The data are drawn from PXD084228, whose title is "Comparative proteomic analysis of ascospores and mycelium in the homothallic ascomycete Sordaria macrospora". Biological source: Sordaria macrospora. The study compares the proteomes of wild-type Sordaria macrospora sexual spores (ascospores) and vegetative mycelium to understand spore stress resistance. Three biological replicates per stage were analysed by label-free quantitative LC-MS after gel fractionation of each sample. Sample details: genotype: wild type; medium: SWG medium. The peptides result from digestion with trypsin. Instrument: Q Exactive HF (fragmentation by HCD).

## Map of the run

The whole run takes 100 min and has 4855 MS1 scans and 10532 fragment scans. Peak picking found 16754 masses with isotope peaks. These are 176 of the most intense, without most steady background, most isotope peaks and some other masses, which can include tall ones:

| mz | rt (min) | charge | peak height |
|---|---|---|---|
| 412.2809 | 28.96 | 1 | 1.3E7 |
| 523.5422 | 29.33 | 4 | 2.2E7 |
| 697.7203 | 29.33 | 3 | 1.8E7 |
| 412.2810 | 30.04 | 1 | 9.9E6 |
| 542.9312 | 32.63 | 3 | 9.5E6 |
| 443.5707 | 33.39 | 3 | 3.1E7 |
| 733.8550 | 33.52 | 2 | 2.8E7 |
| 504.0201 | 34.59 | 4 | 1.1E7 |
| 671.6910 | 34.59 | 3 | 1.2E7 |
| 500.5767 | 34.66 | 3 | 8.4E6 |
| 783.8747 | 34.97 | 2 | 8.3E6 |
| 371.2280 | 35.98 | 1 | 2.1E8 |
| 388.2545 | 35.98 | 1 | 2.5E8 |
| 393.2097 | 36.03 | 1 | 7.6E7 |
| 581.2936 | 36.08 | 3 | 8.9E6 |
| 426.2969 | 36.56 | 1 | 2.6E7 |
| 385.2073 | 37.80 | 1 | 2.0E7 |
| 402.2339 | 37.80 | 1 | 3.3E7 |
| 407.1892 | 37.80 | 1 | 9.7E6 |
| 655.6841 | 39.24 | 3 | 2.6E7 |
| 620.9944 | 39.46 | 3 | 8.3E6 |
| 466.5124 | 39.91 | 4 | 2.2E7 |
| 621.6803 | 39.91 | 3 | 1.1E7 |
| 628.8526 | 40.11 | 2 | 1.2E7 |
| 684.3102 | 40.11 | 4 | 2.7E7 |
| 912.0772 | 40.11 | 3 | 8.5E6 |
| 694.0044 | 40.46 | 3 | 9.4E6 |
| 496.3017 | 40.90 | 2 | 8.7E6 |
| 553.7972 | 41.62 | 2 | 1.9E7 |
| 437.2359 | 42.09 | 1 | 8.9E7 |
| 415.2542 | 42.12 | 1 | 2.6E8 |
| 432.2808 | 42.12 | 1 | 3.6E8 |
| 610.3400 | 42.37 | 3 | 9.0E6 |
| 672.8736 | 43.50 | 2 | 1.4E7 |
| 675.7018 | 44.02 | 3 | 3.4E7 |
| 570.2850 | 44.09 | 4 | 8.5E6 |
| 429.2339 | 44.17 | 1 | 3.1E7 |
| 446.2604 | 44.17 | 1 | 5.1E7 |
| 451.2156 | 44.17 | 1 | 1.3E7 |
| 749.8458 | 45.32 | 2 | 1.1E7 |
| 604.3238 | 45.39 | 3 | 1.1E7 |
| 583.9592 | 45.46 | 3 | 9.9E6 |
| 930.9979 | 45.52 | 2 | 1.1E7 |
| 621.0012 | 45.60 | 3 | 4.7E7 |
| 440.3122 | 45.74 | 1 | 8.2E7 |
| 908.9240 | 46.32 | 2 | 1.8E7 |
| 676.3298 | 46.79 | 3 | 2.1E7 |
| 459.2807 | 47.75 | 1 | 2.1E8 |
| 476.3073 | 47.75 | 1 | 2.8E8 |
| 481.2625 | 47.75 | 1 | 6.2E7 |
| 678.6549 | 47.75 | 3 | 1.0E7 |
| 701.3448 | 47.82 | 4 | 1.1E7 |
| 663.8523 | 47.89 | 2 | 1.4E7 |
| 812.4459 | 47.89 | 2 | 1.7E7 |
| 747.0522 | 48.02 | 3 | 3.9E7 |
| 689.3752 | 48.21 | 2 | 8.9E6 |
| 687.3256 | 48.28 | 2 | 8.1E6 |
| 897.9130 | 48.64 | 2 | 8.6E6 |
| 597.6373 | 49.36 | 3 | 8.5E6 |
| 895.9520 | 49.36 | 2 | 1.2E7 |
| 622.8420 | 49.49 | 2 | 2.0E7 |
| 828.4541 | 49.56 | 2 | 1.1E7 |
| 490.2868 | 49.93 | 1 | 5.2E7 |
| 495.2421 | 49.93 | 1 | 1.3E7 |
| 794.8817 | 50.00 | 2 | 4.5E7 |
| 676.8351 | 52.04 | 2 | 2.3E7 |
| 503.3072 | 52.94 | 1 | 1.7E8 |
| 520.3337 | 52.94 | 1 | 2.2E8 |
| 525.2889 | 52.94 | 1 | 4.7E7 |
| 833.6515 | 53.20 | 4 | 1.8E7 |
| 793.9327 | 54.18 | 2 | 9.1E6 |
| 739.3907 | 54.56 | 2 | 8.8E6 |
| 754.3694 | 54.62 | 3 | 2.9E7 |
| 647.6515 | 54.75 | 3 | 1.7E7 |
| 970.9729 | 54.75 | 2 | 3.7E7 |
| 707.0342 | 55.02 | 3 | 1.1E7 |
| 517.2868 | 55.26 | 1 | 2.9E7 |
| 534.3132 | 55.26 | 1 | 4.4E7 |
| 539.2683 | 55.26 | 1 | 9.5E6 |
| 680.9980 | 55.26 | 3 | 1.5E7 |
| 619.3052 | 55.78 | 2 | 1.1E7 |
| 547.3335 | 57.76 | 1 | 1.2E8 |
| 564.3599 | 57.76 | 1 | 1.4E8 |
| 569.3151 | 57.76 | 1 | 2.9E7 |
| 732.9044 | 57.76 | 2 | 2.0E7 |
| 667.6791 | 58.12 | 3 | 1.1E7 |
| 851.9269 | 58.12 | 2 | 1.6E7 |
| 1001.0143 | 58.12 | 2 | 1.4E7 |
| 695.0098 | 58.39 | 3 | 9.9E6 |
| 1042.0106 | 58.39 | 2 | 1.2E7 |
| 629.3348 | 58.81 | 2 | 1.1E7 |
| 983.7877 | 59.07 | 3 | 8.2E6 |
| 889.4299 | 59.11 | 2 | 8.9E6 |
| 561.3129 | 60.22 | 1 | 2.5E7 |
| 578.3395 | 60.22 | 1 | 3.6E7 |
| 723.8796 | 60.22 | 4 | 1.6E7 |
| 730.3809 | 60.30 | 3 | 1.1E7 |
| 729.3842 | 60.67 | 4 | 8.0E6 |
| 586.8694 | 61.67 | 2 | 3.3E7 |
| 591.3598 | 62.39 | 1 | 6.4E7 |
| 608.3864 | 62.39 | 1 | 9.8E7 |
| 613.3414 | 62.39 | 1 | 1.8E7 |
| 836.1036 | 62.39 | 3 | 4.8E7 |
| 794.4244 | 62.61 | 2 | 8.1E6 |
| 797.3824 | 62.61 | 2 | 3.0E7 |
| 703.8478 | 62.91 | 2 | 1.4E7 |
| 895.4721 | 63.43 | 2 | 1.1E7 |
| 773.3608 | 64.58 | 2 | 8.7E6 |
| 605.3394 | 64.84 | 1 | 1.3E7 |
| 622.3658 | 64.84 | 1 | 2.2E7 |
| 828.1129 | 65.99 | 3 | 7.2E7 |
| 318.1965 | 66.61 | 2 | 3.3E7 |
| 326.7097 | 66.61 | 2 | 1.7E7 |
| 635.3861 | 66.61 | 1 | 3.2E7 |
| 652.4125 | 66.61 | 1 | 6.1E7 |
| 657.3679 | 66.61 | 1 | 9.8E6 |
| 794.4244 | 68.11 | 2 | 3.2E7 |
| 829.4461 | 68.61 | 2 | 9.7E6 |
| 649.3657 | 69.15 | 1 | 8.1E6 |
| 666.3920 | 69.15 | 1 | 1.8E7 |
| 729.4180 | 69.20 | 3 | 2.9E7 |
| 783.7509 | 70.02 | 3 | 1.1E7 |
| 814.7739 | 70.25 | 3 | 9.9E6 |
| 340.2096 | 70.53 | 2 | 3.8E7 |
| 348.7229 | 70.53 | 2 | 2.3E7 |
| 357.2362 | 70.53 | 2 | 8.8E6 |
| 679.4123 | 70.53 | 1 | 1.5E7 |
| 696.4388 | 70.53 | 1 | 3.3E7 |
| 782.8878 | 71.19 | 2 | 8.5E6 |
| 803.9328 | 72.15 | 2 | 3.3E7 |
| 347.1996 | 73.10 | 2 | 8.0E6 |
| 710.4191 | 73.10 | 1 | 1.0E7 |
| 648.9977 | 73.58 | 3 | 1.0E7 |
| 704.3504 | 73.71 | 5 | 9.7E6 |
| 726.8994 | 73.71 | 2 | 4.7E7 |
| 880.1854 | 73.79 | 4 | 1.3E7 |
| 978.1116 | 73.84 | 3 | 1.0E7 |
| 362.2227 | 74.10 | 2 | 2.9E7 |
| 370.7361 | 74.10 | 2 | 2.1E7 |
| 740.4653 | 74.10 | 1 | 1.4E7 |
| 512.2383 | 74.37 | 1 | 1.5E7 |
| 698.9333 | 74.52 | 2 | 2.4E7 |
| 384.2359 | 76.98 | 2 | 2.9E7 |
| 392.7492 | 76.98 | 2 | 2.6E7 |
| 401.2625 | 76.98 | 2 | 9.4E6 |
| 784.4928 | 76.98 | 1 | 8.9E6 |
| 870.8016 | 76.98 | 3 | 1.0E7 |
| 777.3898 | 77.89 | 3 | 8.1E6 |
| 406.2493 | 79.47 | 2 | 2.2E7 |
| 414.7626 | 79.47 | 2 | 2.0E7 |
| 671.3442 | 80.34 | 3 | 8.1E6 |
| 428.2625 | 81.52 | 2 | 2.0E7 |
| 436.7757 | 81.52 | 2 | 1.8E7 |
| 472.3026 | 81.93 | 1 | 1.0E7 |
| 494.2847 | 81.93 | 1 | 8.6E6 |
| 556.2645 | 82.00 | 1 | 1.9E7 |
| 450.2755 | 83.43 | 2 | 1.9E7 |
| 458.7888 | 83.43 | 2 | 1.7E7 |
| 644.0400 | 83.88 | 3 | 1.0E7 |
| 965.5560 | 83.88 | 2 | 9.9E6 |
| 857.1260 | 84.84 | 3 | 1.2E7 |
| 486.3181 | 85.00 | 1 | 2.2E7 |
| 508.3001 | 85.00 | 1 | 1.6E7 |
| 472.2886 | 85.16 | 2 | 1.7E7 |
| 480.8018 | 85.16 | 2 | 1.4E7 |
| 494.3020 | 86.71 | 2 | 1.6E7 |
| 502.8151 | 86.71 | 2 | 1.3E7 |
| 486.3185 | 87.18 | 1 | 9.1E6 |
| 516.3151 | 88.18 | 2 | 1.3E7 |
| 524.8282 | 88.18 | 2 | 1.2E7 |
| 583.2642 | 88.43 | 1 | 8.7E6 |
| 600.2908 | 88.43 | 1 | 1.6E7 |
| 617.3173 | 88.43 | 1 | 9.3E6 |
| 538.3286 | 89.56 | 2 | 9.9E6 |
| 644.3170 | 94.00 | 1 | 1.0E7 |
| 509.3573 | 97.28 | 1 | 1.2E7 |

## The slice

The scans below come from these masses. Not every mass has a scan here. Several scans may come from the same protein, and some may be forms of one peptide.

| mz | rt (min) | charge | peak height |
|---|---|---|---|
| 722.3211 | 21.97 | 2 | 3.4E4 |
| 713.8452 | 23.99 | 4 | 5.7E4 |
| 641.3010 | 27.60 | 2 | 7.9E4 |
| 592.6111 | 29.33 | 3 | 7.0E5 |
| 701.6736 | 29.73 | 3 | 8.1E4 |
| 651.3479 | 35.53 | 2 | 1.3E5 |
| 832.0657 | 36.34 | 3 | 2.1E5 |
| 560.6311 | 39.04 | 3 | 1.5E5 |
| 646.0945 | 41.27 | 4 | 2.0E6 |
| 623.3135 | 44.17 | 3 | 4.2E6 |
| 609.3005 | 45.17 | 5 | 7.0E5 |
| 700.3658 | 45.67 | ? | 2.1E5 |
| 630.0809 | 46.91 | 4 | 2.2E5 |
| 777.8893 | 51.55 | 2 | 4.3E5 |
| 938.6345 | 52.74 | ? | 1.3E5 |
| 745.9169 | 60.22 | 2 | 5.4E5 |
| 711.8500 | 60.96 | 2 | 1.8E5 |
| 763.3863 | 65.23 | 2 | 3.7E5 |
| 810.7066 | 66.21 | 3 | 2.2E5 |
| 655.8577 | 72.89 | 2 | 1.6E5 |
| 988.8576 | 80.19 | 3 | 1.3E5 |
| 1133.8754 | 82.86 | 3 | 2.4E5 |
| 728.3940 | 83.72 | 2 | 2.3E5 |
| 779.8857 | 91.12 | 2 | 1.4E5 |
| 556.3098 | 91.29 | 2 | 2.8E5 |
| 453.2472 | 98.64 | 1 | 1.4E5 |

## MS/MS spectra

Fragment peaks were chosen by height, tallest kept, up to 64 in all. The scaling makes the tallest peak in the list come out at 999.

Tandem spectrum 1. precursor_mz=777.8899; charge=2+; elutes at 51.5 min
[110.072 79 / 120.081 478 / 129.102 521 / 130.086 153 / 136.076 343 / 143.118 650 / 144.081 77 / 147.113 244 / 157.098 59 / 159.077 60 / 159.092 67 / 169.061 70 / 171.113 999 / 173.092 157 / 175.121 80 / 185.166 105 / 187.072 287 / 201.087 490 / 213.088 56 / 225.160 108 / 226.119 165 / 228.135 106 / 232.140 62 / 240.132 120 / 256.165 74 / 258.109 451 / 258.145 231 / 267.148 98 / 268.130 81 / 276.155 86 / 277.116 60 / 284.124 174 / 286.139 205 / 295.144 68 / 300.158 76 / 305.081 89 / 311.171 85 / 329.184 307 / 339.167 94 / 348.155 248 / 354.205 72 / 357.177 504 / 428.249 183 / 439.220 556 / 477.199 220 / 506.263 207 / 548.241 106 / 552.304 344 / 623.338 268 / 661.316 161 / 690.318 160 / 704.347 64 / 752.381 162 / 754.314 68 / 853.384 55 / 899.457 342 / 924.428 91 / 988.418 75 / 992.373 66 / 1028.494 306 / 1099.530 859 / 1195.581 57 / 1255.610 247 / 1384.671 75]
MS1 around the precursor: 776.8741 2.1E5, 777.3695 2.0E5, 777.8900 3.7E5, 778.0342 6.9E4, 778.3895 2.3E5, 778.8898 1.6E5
What it could be: {"VAEGVAEFEAIYEK": 0.99}
Interpreted peaks: {"147.113": "y1 +K", "276.155": "y2 +E", "439.220": "y3 +Y", "552.304": "y4 +I", "623.338": "y5 +A", "752.381": "y6 +E", "899.457": "y7 +F", "1028.494": "y8 +E", "1099.530": "y9 +A", "1255.610": "y11 +GV", "1384.671": "y12 +E", "171.113": "b2 +VA", "300.158": "b3 +E", "357.177": "b4 +G", "129.102": "y1-H2O", "130.086": "y1-NH3", "258.145": "y2-H2O", "339.167": "b4-H2O", "143.118": "a2", "329.184": "a4", "157.098": "int(GV)", "159.077": "int(EG-CO)", "169.061": "int(EG-H2O)", "173.092": "int(AE-CO)", "187.072": "int(EG)", "201.087": "int(AE)", "228.135": "int(GVA)", "258.109": "int(AEG)", "268.130": "int(EGV-H2O)", "277.116": "int(EF)", "286.139": "int(EGV)", "348.155": "int(AEF)", "477.199": "int(AEFE)", "120.081": "immonium F", "136.076": "immonium Y"}

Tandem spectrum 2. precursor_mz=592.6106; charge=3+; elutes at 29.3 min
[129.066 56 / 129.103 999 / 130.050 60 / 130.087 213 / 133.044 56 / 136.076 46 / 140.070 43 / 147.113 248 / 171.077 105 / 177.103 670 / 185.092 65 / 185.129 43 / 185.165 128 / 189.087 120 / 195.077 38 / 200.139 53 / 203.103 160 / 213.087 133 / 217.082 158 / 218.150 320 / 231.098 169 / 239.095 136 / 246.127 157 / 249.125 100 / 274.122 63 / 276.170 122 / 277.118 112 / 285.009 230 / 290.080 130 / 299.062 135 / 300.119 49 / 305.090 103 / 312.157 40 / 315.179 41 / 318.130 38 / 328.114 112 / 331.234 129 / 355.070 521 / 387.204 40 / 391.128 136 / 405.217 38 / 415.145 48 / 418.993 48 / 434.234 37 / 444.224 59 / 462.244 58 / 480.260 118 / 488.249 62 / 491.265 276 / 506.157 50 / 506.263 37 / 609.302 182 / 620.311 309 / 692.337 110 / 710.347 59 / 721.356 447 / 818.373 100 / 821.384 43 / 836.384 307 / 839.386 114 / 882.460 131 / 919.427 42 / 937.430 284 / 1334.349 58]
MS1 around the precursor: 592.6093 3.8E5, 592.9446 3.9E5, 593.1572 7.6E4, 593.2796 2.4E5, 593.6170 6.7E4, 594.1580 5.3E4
What it could be: {"GFKFETETDTEC(cam)IAK": 0.99}
Interpreted peaks: {"147.113": "y1 +K", "218.150": "y2 +A", "331.234": "y3 +I", "491.265": "y4 +C(cam)", "620.311": "y5 +E", "721.356": "y6 +T", "836.384": "y7 +D", "937.430": "y8 +T", "480.260": "b4", "609.302": "b5 +E", "710.347": "b6 +T", "839.386": "b7 +E", "129.103": "y1-H2O", "130.087": "y1-NH3", "200.139": "y2-H2O", "818.373": "y7-H2O", "919.427": "y8-H2O", "315.179": "b3-H2O", "462.244": "b4-H2O", "692.337": "b6-H2O", "821.384": "b7-H2O", "177.103": "a2", "185.129": "int(IA)", "189.087": "int(TD-CO)", "203.103": "int(ET-CO)", "213.087": "int(ET-H2O)", "217.082": "int(TD)", "231.098": "int(ET)", "246.127": "int(C(cam)I-CO)", "249.125": "int(FE-CO)", "274.122": "int(C(cam)I)", "276.170": "int(FK)", "277.118": "int(FE)", "290.080": "int(EC(cam))", "300.119": "int(TDT-H2O)", "318.130": "int(TDT)", "387.204": "int(KFE-H2O)", "391.128": "int(TEC(cam))", "405.217": "int(KFE)", "506.157": "int(DTEC(cam))", "506.263": "int(KFET)", "133.044": "immonium C(cam)"}

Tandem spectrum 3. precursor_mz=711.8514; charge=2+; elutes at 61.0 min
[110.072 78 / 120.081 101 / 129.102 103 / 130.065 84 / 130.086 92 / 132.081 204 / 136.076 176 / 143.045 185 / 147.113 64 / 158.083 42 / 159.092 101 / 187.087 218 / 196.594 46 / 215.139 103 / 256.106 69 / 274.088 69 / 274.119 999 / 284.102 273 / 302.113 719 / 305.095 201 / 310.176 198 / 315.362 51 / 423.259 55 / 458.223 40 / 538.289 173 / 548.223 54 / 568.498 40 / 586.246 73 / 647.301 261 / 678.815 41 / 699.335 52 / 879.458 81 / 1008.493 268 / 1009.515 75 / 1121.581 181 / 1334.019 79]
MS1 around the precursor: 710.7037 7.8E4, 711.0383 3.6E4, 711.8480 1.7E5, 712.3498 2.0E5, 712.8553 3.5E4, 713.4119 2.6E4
What it could be: {"DWIENNLDIYK": 0.99}
Interpreted peaks: {"147.113": "y1 +K", "310.176": "y2 +Y", "423.259": "y3 +I", "538.289": "y4 +D", "879.458": "y7 +NNL", "1008.493": "y8 +E", "1121.581": "y9 +I", "302.113": "b2 +DW", "129.102": "y1-H2O", "130.086": "y1-NH3", "284.102": "b2-H2O", "274.119": "a2", "136.076": "immonium Y", "159.092": "immonium W"}

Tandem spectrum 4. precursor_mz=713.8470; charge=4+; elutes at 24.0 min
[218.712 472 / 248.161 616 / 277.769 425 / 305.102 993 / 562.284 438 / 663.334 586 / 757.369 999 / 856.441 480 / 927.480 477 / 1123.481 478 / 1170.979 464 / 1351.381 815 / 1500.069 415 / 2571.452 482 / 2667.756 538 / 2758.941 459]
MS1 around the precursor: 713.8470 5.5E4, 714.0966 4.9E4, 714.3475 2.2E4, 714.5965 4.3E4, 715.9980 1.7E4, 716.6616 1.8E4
What it could be: {"KVEDGEVVAVTEESKEETTEGQTETK": 0.60}
Interpreted peaks: {"248.161": "y2 +TK", "663.334": "y6", "757.369": "b7", "856.441": "b8 +V", "927.480": "b9 +A"}

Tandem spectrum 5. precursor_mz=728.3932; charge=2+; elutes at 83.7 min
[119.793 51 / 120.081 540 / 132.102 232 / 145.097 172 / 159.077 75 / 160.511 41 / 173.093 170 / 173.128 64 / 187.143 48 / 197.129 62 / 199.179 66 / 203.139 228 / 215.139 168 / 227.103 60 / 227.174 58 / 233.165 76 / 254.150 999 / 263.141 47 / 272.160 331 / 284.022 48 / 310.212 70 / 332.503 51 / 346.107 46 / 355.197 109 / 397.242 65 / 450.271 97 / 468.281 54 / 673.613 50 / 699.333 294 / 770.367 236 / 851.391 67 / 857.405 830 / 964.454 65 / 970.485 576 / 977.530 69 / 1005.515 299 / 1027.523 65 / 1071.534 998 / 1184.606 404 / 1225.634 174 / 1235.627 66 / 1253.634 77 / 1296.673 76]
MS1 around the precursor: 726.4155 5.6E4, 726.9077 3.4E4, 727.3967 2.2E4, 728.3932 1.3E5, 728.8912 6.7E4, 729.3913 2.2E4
What it could be: no reliable match

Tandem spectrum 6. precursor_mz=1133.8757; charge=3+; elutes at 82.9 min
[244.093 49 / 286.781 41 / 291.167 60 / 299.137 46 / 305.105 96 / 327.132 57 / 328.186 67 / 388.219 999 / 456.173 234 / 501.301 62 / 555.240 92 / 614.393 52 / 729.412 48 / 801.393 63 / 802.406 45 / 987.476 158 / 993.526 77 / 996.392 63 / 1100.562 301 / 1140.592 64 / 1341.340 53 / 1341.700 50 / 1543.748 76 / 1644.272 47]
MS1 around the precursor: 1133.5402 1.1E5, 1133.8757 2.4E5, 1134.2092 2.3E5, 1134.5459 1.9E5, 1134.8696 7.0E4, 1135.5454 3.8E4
What it could be: {"DKETVDIWIPDNEVYYDYFTYDIIPSGK selected as M+1": 0.85, "DKETVDIWIPDN(deam)EVYYDYFTYDIIPSGK": 0.05}
Interpreted peaks for the first candidate: {"291.167": "y3 +SGK", "388.219": "y4 +P", "501.301": "y5 +I", "614.393": "y6 +I", "729.412": "y7 +D", "993.526": "y9 +TY", "1140.592": "y10 +F", "801.393": "b7", "987.476": "b8 +W", "1100.562": "b9 +I", "244.093": "int(NE)", "299.137": "int(YY-CO)", "327.132": "int(YY)", "328.186": "int(VDI)", "456.173": "int(PDNE)", "555.240": "int(EVYY)"}

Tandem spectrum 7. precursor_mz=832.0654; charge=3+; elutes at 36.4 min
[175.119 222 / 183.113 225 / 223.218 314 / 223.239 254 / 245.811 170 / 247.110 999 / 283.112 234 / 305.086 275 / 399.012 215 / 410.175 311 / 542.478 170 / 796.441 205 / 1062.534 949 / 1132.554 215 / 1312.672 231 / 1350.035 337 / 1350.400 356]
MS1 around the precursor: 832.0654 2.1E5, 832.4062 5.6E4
What it could be: {"VM(ox)YLEDDDIAHIHEGSLNIHR selected as M+1": 0.90}
Interpreted peaks: {"175.119": "y1 +R", "796.441": "y7", "1062.534": "y9 +HE", "1312.672": "y11 +HI", "247.110": "b2 +VM(ox)", "410.175": "b3 +Y", "183.113": "b2-CH4SO"}

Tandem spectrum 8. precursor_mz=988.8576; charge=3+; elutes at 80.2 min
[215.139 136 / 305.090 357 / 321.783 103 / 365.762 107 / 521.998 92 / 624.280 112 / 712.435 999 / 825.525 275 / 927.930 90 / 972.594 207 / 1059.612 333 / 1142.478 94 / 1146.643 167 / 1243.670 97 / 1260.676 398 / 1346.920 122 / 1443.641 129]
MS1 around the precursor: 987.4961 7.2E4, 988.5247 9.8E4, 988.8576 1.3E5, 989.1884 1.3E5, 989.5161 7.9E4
What it could be: {"LTTQDSFSNHAVAAFLNSSFIPVIIDR selected as M+1": 0.85}
Interpreted peaks: {"712.435": "y6", "825.525": "y7 +I", "972.594": "y8 +F", "1059.612": "y9 +S", "1146.643": "y10 +S", "1260.676": "y11 +N", "215.139": "b2 +LT", "1243.670": "y11-NH3"}

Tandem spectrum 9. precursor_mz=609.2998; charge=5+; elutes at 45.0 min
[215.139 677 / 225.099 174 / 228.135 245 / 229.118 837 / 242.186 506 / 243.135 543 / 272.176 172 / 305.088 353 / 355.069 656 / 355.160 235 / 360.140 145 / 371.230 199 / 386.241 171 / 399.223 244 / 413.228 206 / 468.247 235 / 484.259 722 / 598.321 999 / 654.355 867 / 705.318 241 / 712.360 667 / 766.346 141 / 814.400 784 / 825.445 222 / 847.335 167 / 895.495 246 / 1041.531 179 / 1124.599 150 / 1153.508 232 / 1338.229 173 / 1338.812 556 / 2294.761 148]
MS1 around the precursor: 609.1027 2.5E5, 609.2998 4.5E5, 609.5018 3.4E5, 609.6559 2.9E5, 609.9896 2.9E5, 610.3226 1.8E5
What it could be: {"LKELIDSQNLDLEETFDSHC(cam)GIAHTR selected as M+1": 0.80, "LKELIDSQN(deam)LDLEETFDSHC(cam)GIAHTR": 0.10}
Interpreted peaks for the first candidate: {"413.228": "y3 +HTR", "484.259": "y4 +A", "654.355": "y6 +GI", "814.400": "y7 +C(cam)", "1153.508": "y10 +DSH", "242.186": "b2 +LK", "371.230": "b3 +E", "360.140": "int(EET)"}

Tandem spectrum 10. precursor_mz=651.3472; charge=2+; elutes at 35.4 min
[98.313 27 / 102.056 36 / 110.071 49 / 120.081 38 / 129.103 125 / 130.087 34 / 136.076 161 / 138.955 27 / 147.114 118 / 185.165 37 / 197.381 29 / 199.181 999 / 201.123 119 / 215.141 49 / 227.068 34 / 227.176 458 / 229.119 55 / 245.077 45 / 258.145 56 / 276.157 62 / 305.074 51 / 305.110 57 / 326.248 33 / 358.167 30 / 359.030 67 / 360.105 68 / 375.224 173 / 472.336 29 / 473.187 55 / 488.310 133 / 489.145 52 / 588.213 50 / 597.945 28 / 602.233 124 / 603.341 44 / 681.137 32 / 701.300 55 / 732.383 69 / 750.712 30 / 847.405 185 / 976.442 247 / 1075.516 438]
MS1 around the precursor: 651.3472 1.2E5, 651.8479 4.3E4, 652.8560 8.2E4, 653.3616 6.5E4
What it could be: {"LIVEDEDIVEK": 0.99}
Interpreted peaks: {"147.114": "y1 +K", "276.157": "y2 +E", "375.224": "y3 +V", "488.310": "y4 +I", "603.341": "y5 +D", "732.383": "y6 +E", "847.405": "y7 +D", "976.442": "y8 +E", "1075.516": "y9 +V", "227.176": "b2 +LI", "326.248": "b3 +V", "129.103": "y1-H2O", "130.087": "y1-NH3", "258.145": "y2-H2O", "199.181": "a2", "201.123": "int(VE-CO)", "227.068": "int(ED-H2O)", "229.119": "int(VE)", "245.077": "int(ED)", "360.105": "int(DED)", "473.187": "int(VEDE)", "102.056": "immonium E"}

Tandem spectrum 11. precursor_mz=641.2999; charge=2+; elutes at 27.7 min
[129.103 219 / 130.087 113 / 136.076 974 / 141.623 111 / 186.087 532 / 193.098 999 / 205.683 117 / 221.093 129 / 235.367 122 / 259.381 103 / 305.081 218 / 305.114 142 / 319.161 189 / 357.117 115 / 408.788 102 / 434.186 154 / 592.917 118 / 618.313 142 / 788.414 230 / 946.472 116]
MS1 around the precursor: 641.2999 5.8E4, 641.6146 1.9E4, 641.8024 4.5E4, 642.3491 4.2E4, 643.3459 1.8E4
What it could be: {"GYDSAGLAIDGDK": 0.99}
Interpreted peaks: {"319.161": "y3 +GDK", "434.186": "y4 +D", "618.313": "y6 +AI", "788.414": "y8 +GL", "946.472": "y10 +SA", "221.093": "b2 +GY", "129.103": "y1-H2O", "130.087": "y1-NH3", "193.098": "a2", "136.076": "immonium Y"}

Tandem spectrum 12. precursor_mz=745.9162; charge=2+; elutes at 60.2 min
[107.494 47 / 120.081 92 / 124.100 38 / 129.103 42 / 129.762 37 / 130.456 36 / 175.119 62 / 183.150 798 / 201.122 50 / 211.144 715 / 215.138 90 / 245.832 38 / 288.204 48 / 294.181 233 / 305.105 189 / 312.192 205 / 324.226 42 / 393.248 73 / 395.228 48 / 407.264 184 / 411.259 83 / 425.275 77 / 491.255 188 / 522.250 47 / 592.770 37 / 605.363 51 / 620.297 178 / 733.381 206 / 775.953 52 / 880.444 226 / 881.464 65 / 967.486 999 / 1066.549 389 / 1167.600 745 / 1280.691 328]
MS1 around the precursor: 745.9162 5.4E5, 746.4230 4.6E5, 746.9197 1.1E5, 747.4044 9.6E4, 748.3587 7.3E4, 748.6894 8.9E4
What it could be: {"LPITVSFLESGTAR": 0.99}
Interpreted peaks: {"175.119": "y1 +R", "491.255": "y5", "620.297": "y6 +E", "733.381": "y7 +L", "880.444": "y8 +F", "967.486": "y9 +S", "1066.549": "y10 +V", "1167.600": "y11 +T", "1280.691": "y12 +I", "211.144": "b2 +LP", "324.226": "b3 +I", "425.275": "b4 +T", "407.264": "b4-H2O", "183.150": "a2", "201.122": "int(TV)", "215.138": "int(IT)", "294.181": "int(PIT-H2O)", "312.192": "int(PIT)", "411.259": "int(PITV)", "120.081": "immonium F"}

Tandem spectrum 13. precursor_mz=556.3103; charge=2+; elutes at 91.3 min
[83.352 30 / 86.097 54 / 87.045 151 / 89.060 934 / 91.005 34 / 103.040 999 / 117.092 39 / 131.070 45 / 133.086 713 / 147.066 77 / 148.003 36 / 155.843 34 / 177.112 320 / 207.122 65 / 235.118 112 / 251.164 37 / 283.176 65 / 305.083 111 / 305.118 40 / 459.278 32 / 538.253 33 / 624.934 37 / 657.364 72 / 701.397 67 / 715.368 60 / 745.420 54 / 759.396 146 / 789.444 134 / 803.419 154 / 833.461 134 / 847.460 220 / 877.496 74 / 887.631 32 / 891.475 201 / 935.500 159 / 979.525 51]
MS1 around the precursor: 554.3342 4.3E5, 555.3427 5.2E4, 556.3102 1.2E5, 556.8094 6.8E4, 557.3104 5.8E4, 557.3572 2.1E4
What it could be: unknown

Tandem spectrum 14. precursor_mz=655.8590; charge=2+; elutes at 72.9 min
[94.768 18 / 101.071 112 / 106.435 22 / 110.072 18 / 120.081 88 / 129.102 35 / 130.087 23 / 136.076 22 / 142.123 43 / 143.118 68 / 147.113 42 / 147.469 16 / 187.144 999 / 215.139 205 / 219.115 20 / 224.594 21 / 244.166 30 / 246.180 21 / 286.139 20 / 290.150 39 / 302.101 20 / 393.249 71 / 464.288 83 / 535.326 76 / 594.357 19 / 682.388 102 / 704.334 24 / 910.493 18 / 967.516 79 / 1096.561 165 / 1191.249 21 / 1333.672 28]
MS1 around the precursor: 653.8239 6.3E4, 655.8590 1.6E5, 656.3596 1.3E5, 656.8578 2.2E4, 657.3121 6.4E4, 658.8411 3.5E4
What it could be: {"TIEGDLFAAFVK": 0.90}
Interpreted peaks: {"147.113": "y1 +K", "246.180": "y2 +V", "393.249": "y3 +F", "464.288": "y4 +A", "535.326": "y5 +A", "682.388": "y6 +F", "910.493": "y8 +DL", "967.516": "y9 +G", "1096.561": "y10 +E", "215.139": "b2 +TI", "129.102": "y1-H2O", "130.087": "y1-NH3", "187.144": "a2", "286.139": "int(GDL)", "290.150": "int(FAA)", "120.081": "immonium F"}

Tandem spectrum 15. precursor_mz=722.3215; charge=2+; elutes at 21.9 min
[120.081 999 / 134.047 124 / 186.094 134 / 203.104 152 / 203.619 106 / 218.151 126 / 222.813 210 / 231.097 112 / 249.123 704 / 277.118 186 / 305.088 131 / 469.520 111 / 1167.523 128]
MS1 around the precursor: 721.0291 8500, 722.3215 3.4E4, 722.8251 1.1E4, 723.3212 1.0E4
What it could be: {"FETETDTEC(cam)IAK": 0.60}
Interpreted peaks: {"218.151": "y2 +AK", "1167.523": "y10", "277.118": "b2 +FE", "249.123": "a2", "203.104": "int(ET-CO)", "231.097": "int(ET)", "120.081": "immonium F"}

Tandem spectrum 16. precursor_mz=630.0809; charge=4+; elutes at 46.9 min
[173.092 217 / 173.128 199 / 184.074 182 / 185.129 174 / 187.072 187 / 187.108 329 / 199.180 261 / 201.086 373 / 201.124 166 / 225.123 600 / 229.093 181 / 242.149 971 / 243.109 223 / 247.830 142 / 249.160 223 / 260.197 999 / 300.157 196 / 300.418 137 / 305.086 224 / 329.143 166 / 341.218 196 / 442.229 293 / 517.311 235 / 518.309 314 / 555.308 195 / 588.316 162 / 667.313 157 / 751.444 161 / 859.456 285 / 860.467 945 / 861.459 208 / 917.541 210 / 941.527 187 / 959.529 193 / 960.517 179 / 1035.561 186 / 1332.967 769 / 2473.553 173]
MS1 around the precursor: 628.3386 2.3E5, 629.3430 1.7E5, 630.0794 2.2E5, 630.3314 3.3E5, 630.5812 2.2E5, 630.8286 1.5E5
What it could be: {"LQEALNQYLGTHNFHNYTILK": 0.90}
Interpreted peaks: {"260.197": "y2 +LK", "1035.561": "y8", "242.149": "b2 +LQ", "442.229": "b4 +EA", "555.308": "b5 +L", "225.123": "b2-NH3", "329.143": "int(QEA)"}

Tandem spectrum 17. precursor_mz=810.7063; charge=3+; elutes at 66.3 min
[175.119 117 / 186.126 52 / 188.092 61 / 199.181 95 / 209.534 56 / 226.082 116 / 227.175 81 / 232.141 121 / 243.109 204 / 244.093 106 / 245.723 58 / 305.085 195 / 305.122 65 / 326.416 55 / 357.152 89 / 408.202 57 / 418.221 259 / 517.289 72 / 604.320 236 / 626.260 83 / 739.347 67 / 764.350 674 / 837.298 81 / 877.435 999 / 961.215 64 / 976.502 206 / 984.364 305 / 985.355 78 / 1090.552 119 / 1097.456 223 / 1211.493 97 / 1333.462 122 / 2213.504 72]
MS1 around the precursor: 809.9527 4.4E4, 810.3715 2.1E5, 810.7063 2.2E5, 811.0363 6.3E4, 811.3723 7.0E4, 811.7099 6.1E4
What it could be: {"DQDPHDEFINQNVLC(cam)SVWGR selected as M+1": 0.98}
Interpreted peaks: {"175.119": "y1 +R", "232.141": "y2 +G", "418.221": "y3 +W", "517.289": "y4 +V", "604.320": "y5 +S", "764.350": "y6 +C(cam)", "877.435": "y7 +L", "976.502": "y8 +V", "1090.552": "y9 +N", "244.093": "b2 +DQ", "837.298": "b7", "984.364": "b8 +F", "1097.456": "b9 +I", "1211.493": "b10 +N", "226.082": "b2-H2O", "243.109": "int(NQ)", "357.152": "int(NQN)", "626.260": "int(PHDEF)"}

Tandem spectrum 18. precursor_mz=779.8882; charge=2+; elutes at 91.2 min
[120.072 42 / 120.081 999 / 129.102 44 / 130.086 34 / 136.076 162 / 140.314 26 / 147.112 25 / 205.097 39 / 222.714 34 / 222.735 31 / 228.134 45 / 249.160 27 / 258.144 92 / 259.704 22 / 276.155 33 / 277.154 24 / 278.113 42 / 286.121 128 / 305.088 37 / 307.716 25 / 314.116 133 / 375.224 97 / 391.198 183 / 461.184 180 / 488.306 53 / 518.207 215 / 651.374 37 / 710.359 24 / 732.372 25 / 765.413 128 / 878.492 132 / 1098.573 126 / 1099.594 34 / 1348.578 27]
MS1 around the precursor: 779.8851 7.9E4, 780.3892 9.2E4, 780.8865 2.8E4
What it could be: {"C(pyrocam)GIFGYINYLVEK": 0.70}
Interpreted peaks: {"147.112": "y1 +K", "276.155": "y2 +E", "375.224": "y3 +V", "488.306": "y4 +L", "651.374": "y5 +Y", "765.413": "y6 +N", "878.492": "y7 +I", "1098.573": "y9 +GY", "314.116": "b3 +C(pyrocam)GI", "461.184": "b4 +F", "518.207": "b5 +G", "129.102": "y1-H2O", "130.086": "y1-NH3", "258.144": "y2-H2O", "286.121": "a3", "205.097": "int(FG)", "228.134": "int(IN)", "249.160": "int(YI-CO)", "277.154": "int(YI)", "278.113": "int(NY)", "391.198": "int(YIN)", "120.081": "immonium F", "136.076": "immonium Y"}

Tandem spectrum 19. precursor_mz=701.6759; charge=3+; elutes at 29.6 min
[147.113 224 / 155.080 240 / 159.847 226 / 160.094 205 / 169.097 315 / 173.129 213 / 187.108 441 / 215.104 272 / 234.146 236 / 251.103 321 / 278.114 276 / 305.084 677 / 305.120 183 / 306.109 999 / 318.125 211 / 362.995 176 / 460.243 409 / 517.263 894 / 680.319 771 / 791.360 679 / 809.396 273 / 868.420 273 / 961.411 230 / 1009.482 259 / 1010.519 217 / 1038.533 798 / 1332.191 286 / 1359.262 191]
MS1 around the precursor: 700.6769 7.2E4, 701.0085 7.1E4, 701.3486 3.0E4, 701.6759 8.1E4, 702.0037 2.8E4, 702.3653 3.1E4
What it could be: {"VDYEDKTQITVQ(deam)YGPESK selected as M+2": 0.60, "VDYEDKTQITVQYGPESK selected as M+3": 0.15, "VDYEDKTQ(deam)ITVQYGPESK selected as M+2": 0.15}
Interpreted peaks for the first candidate: {"147.113": "y1 +K", "234.146": "y2 +S", "460.243": "y4 +PE", "517.263": "y5 +G", "680.319": "y6 +Y", "1009.482": "y9 +TVQ(deam)", "215.104": "b2 +VD", "791.360": "y7-H2O", "961.411": "b8-H2O", "187.108": "a2"}

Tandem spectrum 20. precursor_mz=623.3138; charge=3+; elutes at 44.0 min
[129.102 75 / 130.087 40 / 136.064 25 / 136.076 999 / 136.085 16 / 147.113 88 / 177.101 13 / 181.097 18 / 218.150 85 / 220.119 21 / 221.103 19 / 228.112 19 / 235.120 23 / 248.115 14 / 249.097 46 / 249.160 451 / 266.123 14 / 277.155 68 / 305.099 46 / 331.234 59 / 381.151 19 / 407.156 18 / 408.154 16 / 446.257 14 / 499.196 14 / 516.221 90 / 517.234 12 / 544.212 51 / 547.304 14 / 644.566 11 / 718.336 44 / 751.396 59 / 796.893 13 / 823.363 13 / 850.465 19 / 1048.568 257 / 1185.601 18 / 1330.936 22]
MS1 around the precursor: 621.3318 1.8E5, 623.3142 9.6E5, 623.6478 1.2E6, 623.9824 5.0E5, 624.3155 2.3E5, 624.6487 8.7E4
What it could be: {"YLYDQHPTVGFTDLAK": 0.99}
Interpreted peaks: {"147.113": "y1 +K", "218.150": "y2 +A", "331.234": "y3 +L", "446.257": "y4 +D", "547.304": "y5 +T", "751.396": "y7 +GF", "850.465": "y8 +V", "1048.568": "y10 +PT", "277.155": "b2 +YL", "129.102": "y1-H2O", "130.087": "y1-NH3", "249.160": "a2", "235.120": "int(HP)", "266.123": "int(QH)", "381.151": "int(DQH)", "407.156": "int(YDQ)", "544.212": "int(YDQH)", "136.076": "immonium Y"}

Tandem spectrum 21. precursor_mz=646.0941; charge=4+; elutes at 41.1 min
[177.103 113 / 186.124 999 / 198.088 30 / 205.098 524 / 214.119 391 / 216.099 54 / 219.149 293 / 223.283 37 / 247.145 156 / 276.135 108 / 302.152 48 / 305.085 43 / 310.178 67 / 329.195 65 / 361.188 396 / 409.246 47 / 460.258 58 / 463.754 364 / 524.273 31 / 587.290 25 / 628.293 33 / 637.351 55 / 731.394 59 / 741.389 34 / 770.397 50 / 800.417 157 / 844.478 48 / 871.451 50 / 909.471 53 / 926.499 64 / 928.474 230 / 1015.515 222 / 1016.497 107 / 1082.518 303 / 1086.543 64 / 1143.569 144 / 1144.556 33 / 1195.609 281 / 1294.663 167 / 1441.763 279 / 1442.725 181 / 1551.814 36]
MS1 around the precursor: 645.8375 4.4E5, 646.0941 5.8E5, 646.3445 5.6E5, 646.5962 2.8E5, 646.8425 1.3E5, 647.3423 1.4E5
What it could be: none found
A peptide near this m/z would explain some peaks: FGASGAYLDVYK/2 at m/z 645.82, with b2 205.098, b3 276.135, y2 310.178, y3 409.246, y4 524.273, y5 637.351, y6 800.417, y7 871.451, y8 928.474, y9 1015.515, y10 1086.543, y11 1143.569

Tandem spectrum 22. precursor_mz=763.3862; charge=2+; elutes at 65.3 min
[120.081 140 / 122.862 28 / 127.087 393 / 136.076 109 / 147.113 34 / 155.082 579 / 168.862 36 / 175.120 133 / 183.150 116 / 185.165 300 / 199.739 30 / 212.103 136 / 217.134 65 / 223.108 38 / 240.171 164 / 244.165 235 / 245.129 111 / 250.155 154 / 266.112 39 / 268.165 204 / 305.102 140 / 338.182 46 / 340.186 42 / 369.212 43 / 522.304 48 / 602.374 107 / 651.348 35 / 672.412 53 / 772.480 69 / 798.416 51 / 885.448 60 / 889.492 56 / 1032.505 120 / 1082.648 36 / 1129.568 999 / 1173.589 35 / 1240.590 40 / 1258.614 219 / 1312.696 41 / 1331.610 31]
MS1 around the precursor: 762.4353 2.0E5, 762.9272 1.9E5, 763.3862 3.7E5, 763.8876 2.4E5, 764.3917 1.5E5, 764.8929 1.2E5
What it could be: {"GPIEPFSFEAIYR": 0.99}
Interpreted peaks: {"175.120": "y1 +R", "338.182": "y2 +Y", "522.304": "y4 +AI", "651.348": "y5 +E", "798.416": "y6 +F", "885.448": "y7 +S", "1129.568": "y9 +PF", "1258.614": "y10 +E", "155.082": "b2 +GP", "268.165": "b3 +I", "250.155": "b3-H2O", "127.087": "a2", "240.171": "a3", "217.134": "int(PF-CO)", "245.129": "int(PF)", "340.186": "int(PIE)", "120.081": "immonium F", "136.076": "immonium Y"}

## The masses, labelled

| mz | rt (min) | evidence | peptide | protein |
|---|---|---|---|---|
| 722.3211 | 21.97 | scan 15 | FETETDTEC(cam)IAK (uncertain) | glutamine--fructose-6-phosphate transaminase (isomerizing) (A0A8S9A5X9), if the peptide is right |
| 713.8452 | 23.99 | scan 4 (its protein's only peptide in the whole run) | KVEDGEVVAVTEESKEETTEGQTETK (uncertain) | Transfer RNA methyltransferase 82 (A0A8S8ZP27), if the peptide is right (rests on one peptide) |
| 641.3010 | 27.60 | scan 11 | GYDSAGLAIDGDK | glutamine--fructose-6-phosphate transaminase (isomerizing) (A0A8S9A5X9) |
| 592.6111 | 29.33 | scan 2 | GFKFETETDTEC(cam)IAK | glutamine--fructose-6-phosphate transaminase (isomerizing) (A0A8S9A5X9) |
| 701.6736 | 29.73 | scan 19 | VDYEDKTQITVQ(deam)YGPESK selected as M+2 (uncertain) | alpha-glucosidase (A0A8S8ZR79) |
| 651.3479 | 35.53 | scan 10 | LIVEDEDIVEK | tRNA pseudouridine synthase 1 (A0A8S8ZIE9) |
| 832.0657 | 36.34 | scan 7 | VM(ox)YLEDDDIAHIHEGSLNIHR selected as M+1 | glutamine--fructose-6-phosphate transaminase (isomerizing) (A0A8S9A5X9) |
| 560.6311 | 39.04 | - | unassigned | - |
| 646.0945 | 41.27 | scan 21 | unassigned | - |
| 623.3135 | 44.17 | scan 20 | YLYDQHPTVGFTDLAK | glutamine--fructose-6-phosphate transaminase (isomerizing) (A0A8S9A5X9) |
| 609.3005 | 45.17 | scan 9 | LKELIDSQNLDLEETFDSHC(cam)GIAHTR selected as M+1 (uncertain) | glutamine--fructose-6-phosphate transaminase (isomerizing) (A0A8S9A5X9) |
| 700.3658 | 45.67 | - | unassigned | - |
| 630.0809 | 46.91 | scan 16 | LQEALNQYLGTHNFHNYTILK | tRNA pseudouridine synthase 1 (A0A8S8ZIE9) |
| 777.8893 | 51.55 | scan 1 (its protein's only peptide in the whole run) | VAEGVAEFEAIYEK | General negative regulator of transcription subunit (A0A8S9A038) (rests on one peptide) |
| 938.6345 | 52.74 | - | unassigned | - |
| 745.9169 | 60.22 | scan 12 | LPITVSFLESGTAR | alpha-glucosidase (A0A8S8ZR79) |
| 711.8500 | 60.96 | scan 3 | DWIENNLDIYK | TFIID subunit TAF5 NTD2 domain-containing protein (A0A8S8ZYJ8) |
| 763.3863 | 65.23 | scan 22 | GPIEPFSFEAIYR | TFIID subunit TAF5 NTD2 domain-containing protein (A0A8S8ZYJ8) |
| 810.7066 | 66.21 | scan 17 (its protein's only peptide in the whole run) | DQDPHDEFINQNVLC(cam)SVWGR selected as M+1 | Spermatogenesis-associated protein 20-like TRX domain-containing protein (A0A8S8ZDQ0) (rests on one peptide) |
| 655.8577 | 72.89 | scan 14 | TIEGDLFAAFVK | tRNA pseudouridine synthase 1 (A0A8S8ZIE9) |
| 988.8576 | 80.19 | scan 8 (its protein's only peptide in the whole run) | LTTQDSFSNHAVAAFLNSSFIPVIIDR selected as M+1 | Spermatogenesis-associated protein 20-like TRX domain-containing protein (A0A8S8ZDQ0) (rests on one peptide) |
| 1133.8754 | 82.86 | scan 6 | DKETVDIWIPDNEVYYDYFTYDIIPSGK selected as M+1 | alpha-glucosidase (A0A8S8ZR79) |
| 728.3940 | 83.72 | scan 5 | unassigned | - |
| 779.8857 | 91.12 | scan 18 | C(pyrocam)GIFGYINYLVEK (uncertain) | glutamine--fructose-6-phosphate transaminase (isomerizing) (A0A8S9A5X9), if the peptide is right |
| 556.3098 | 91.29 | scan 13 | unassigned | - |
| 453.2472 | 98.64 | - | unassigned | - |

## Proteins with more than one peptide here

- Scans 2, 7, 9, 11 and 20: 5 peptides of glutamine--fructose-6-phosphate transaminase (isomerizing) (SMACR_00314, A0A8S9A5X9). These scans cover residues 34-46, 62-87, 132-146, 150-165 and 291-311 of its 700 residues. Scans 15 and 18 may belong here too.
- Scans 3 and 22: 2 peptides of TFIID subunit TAF5 NTD2 domain-containing protein (SMACR_04450, A0A8S8ZYJ8). These scans cover residues 115-125 and 240-252 of its 800 residues.
- Scans 6, 12 and 19: 3 peptides of alpha-glucosidase (SMACR_04391, A0A8S8ZR79). These scans cover residues 98-111, 157-174 and 796-823 of its 996 residues.
- Scans 8 and 17: 2 peptides of Spermatogenesis-associated protein 20-like TRX domain-containing protein (SMACR_06007, A0A8S8ZDQ0). These scans cover residues 139-165 and 527-546 of its 834 residues.
- Scans 10, 14 and 16: 3 peptides of tRNA pseudouridine synthase 1 (SMACR_09382, A0A8S8ZIE9). These scans cover residues 150-161, 199-209 and 420-440 of its 634 residues.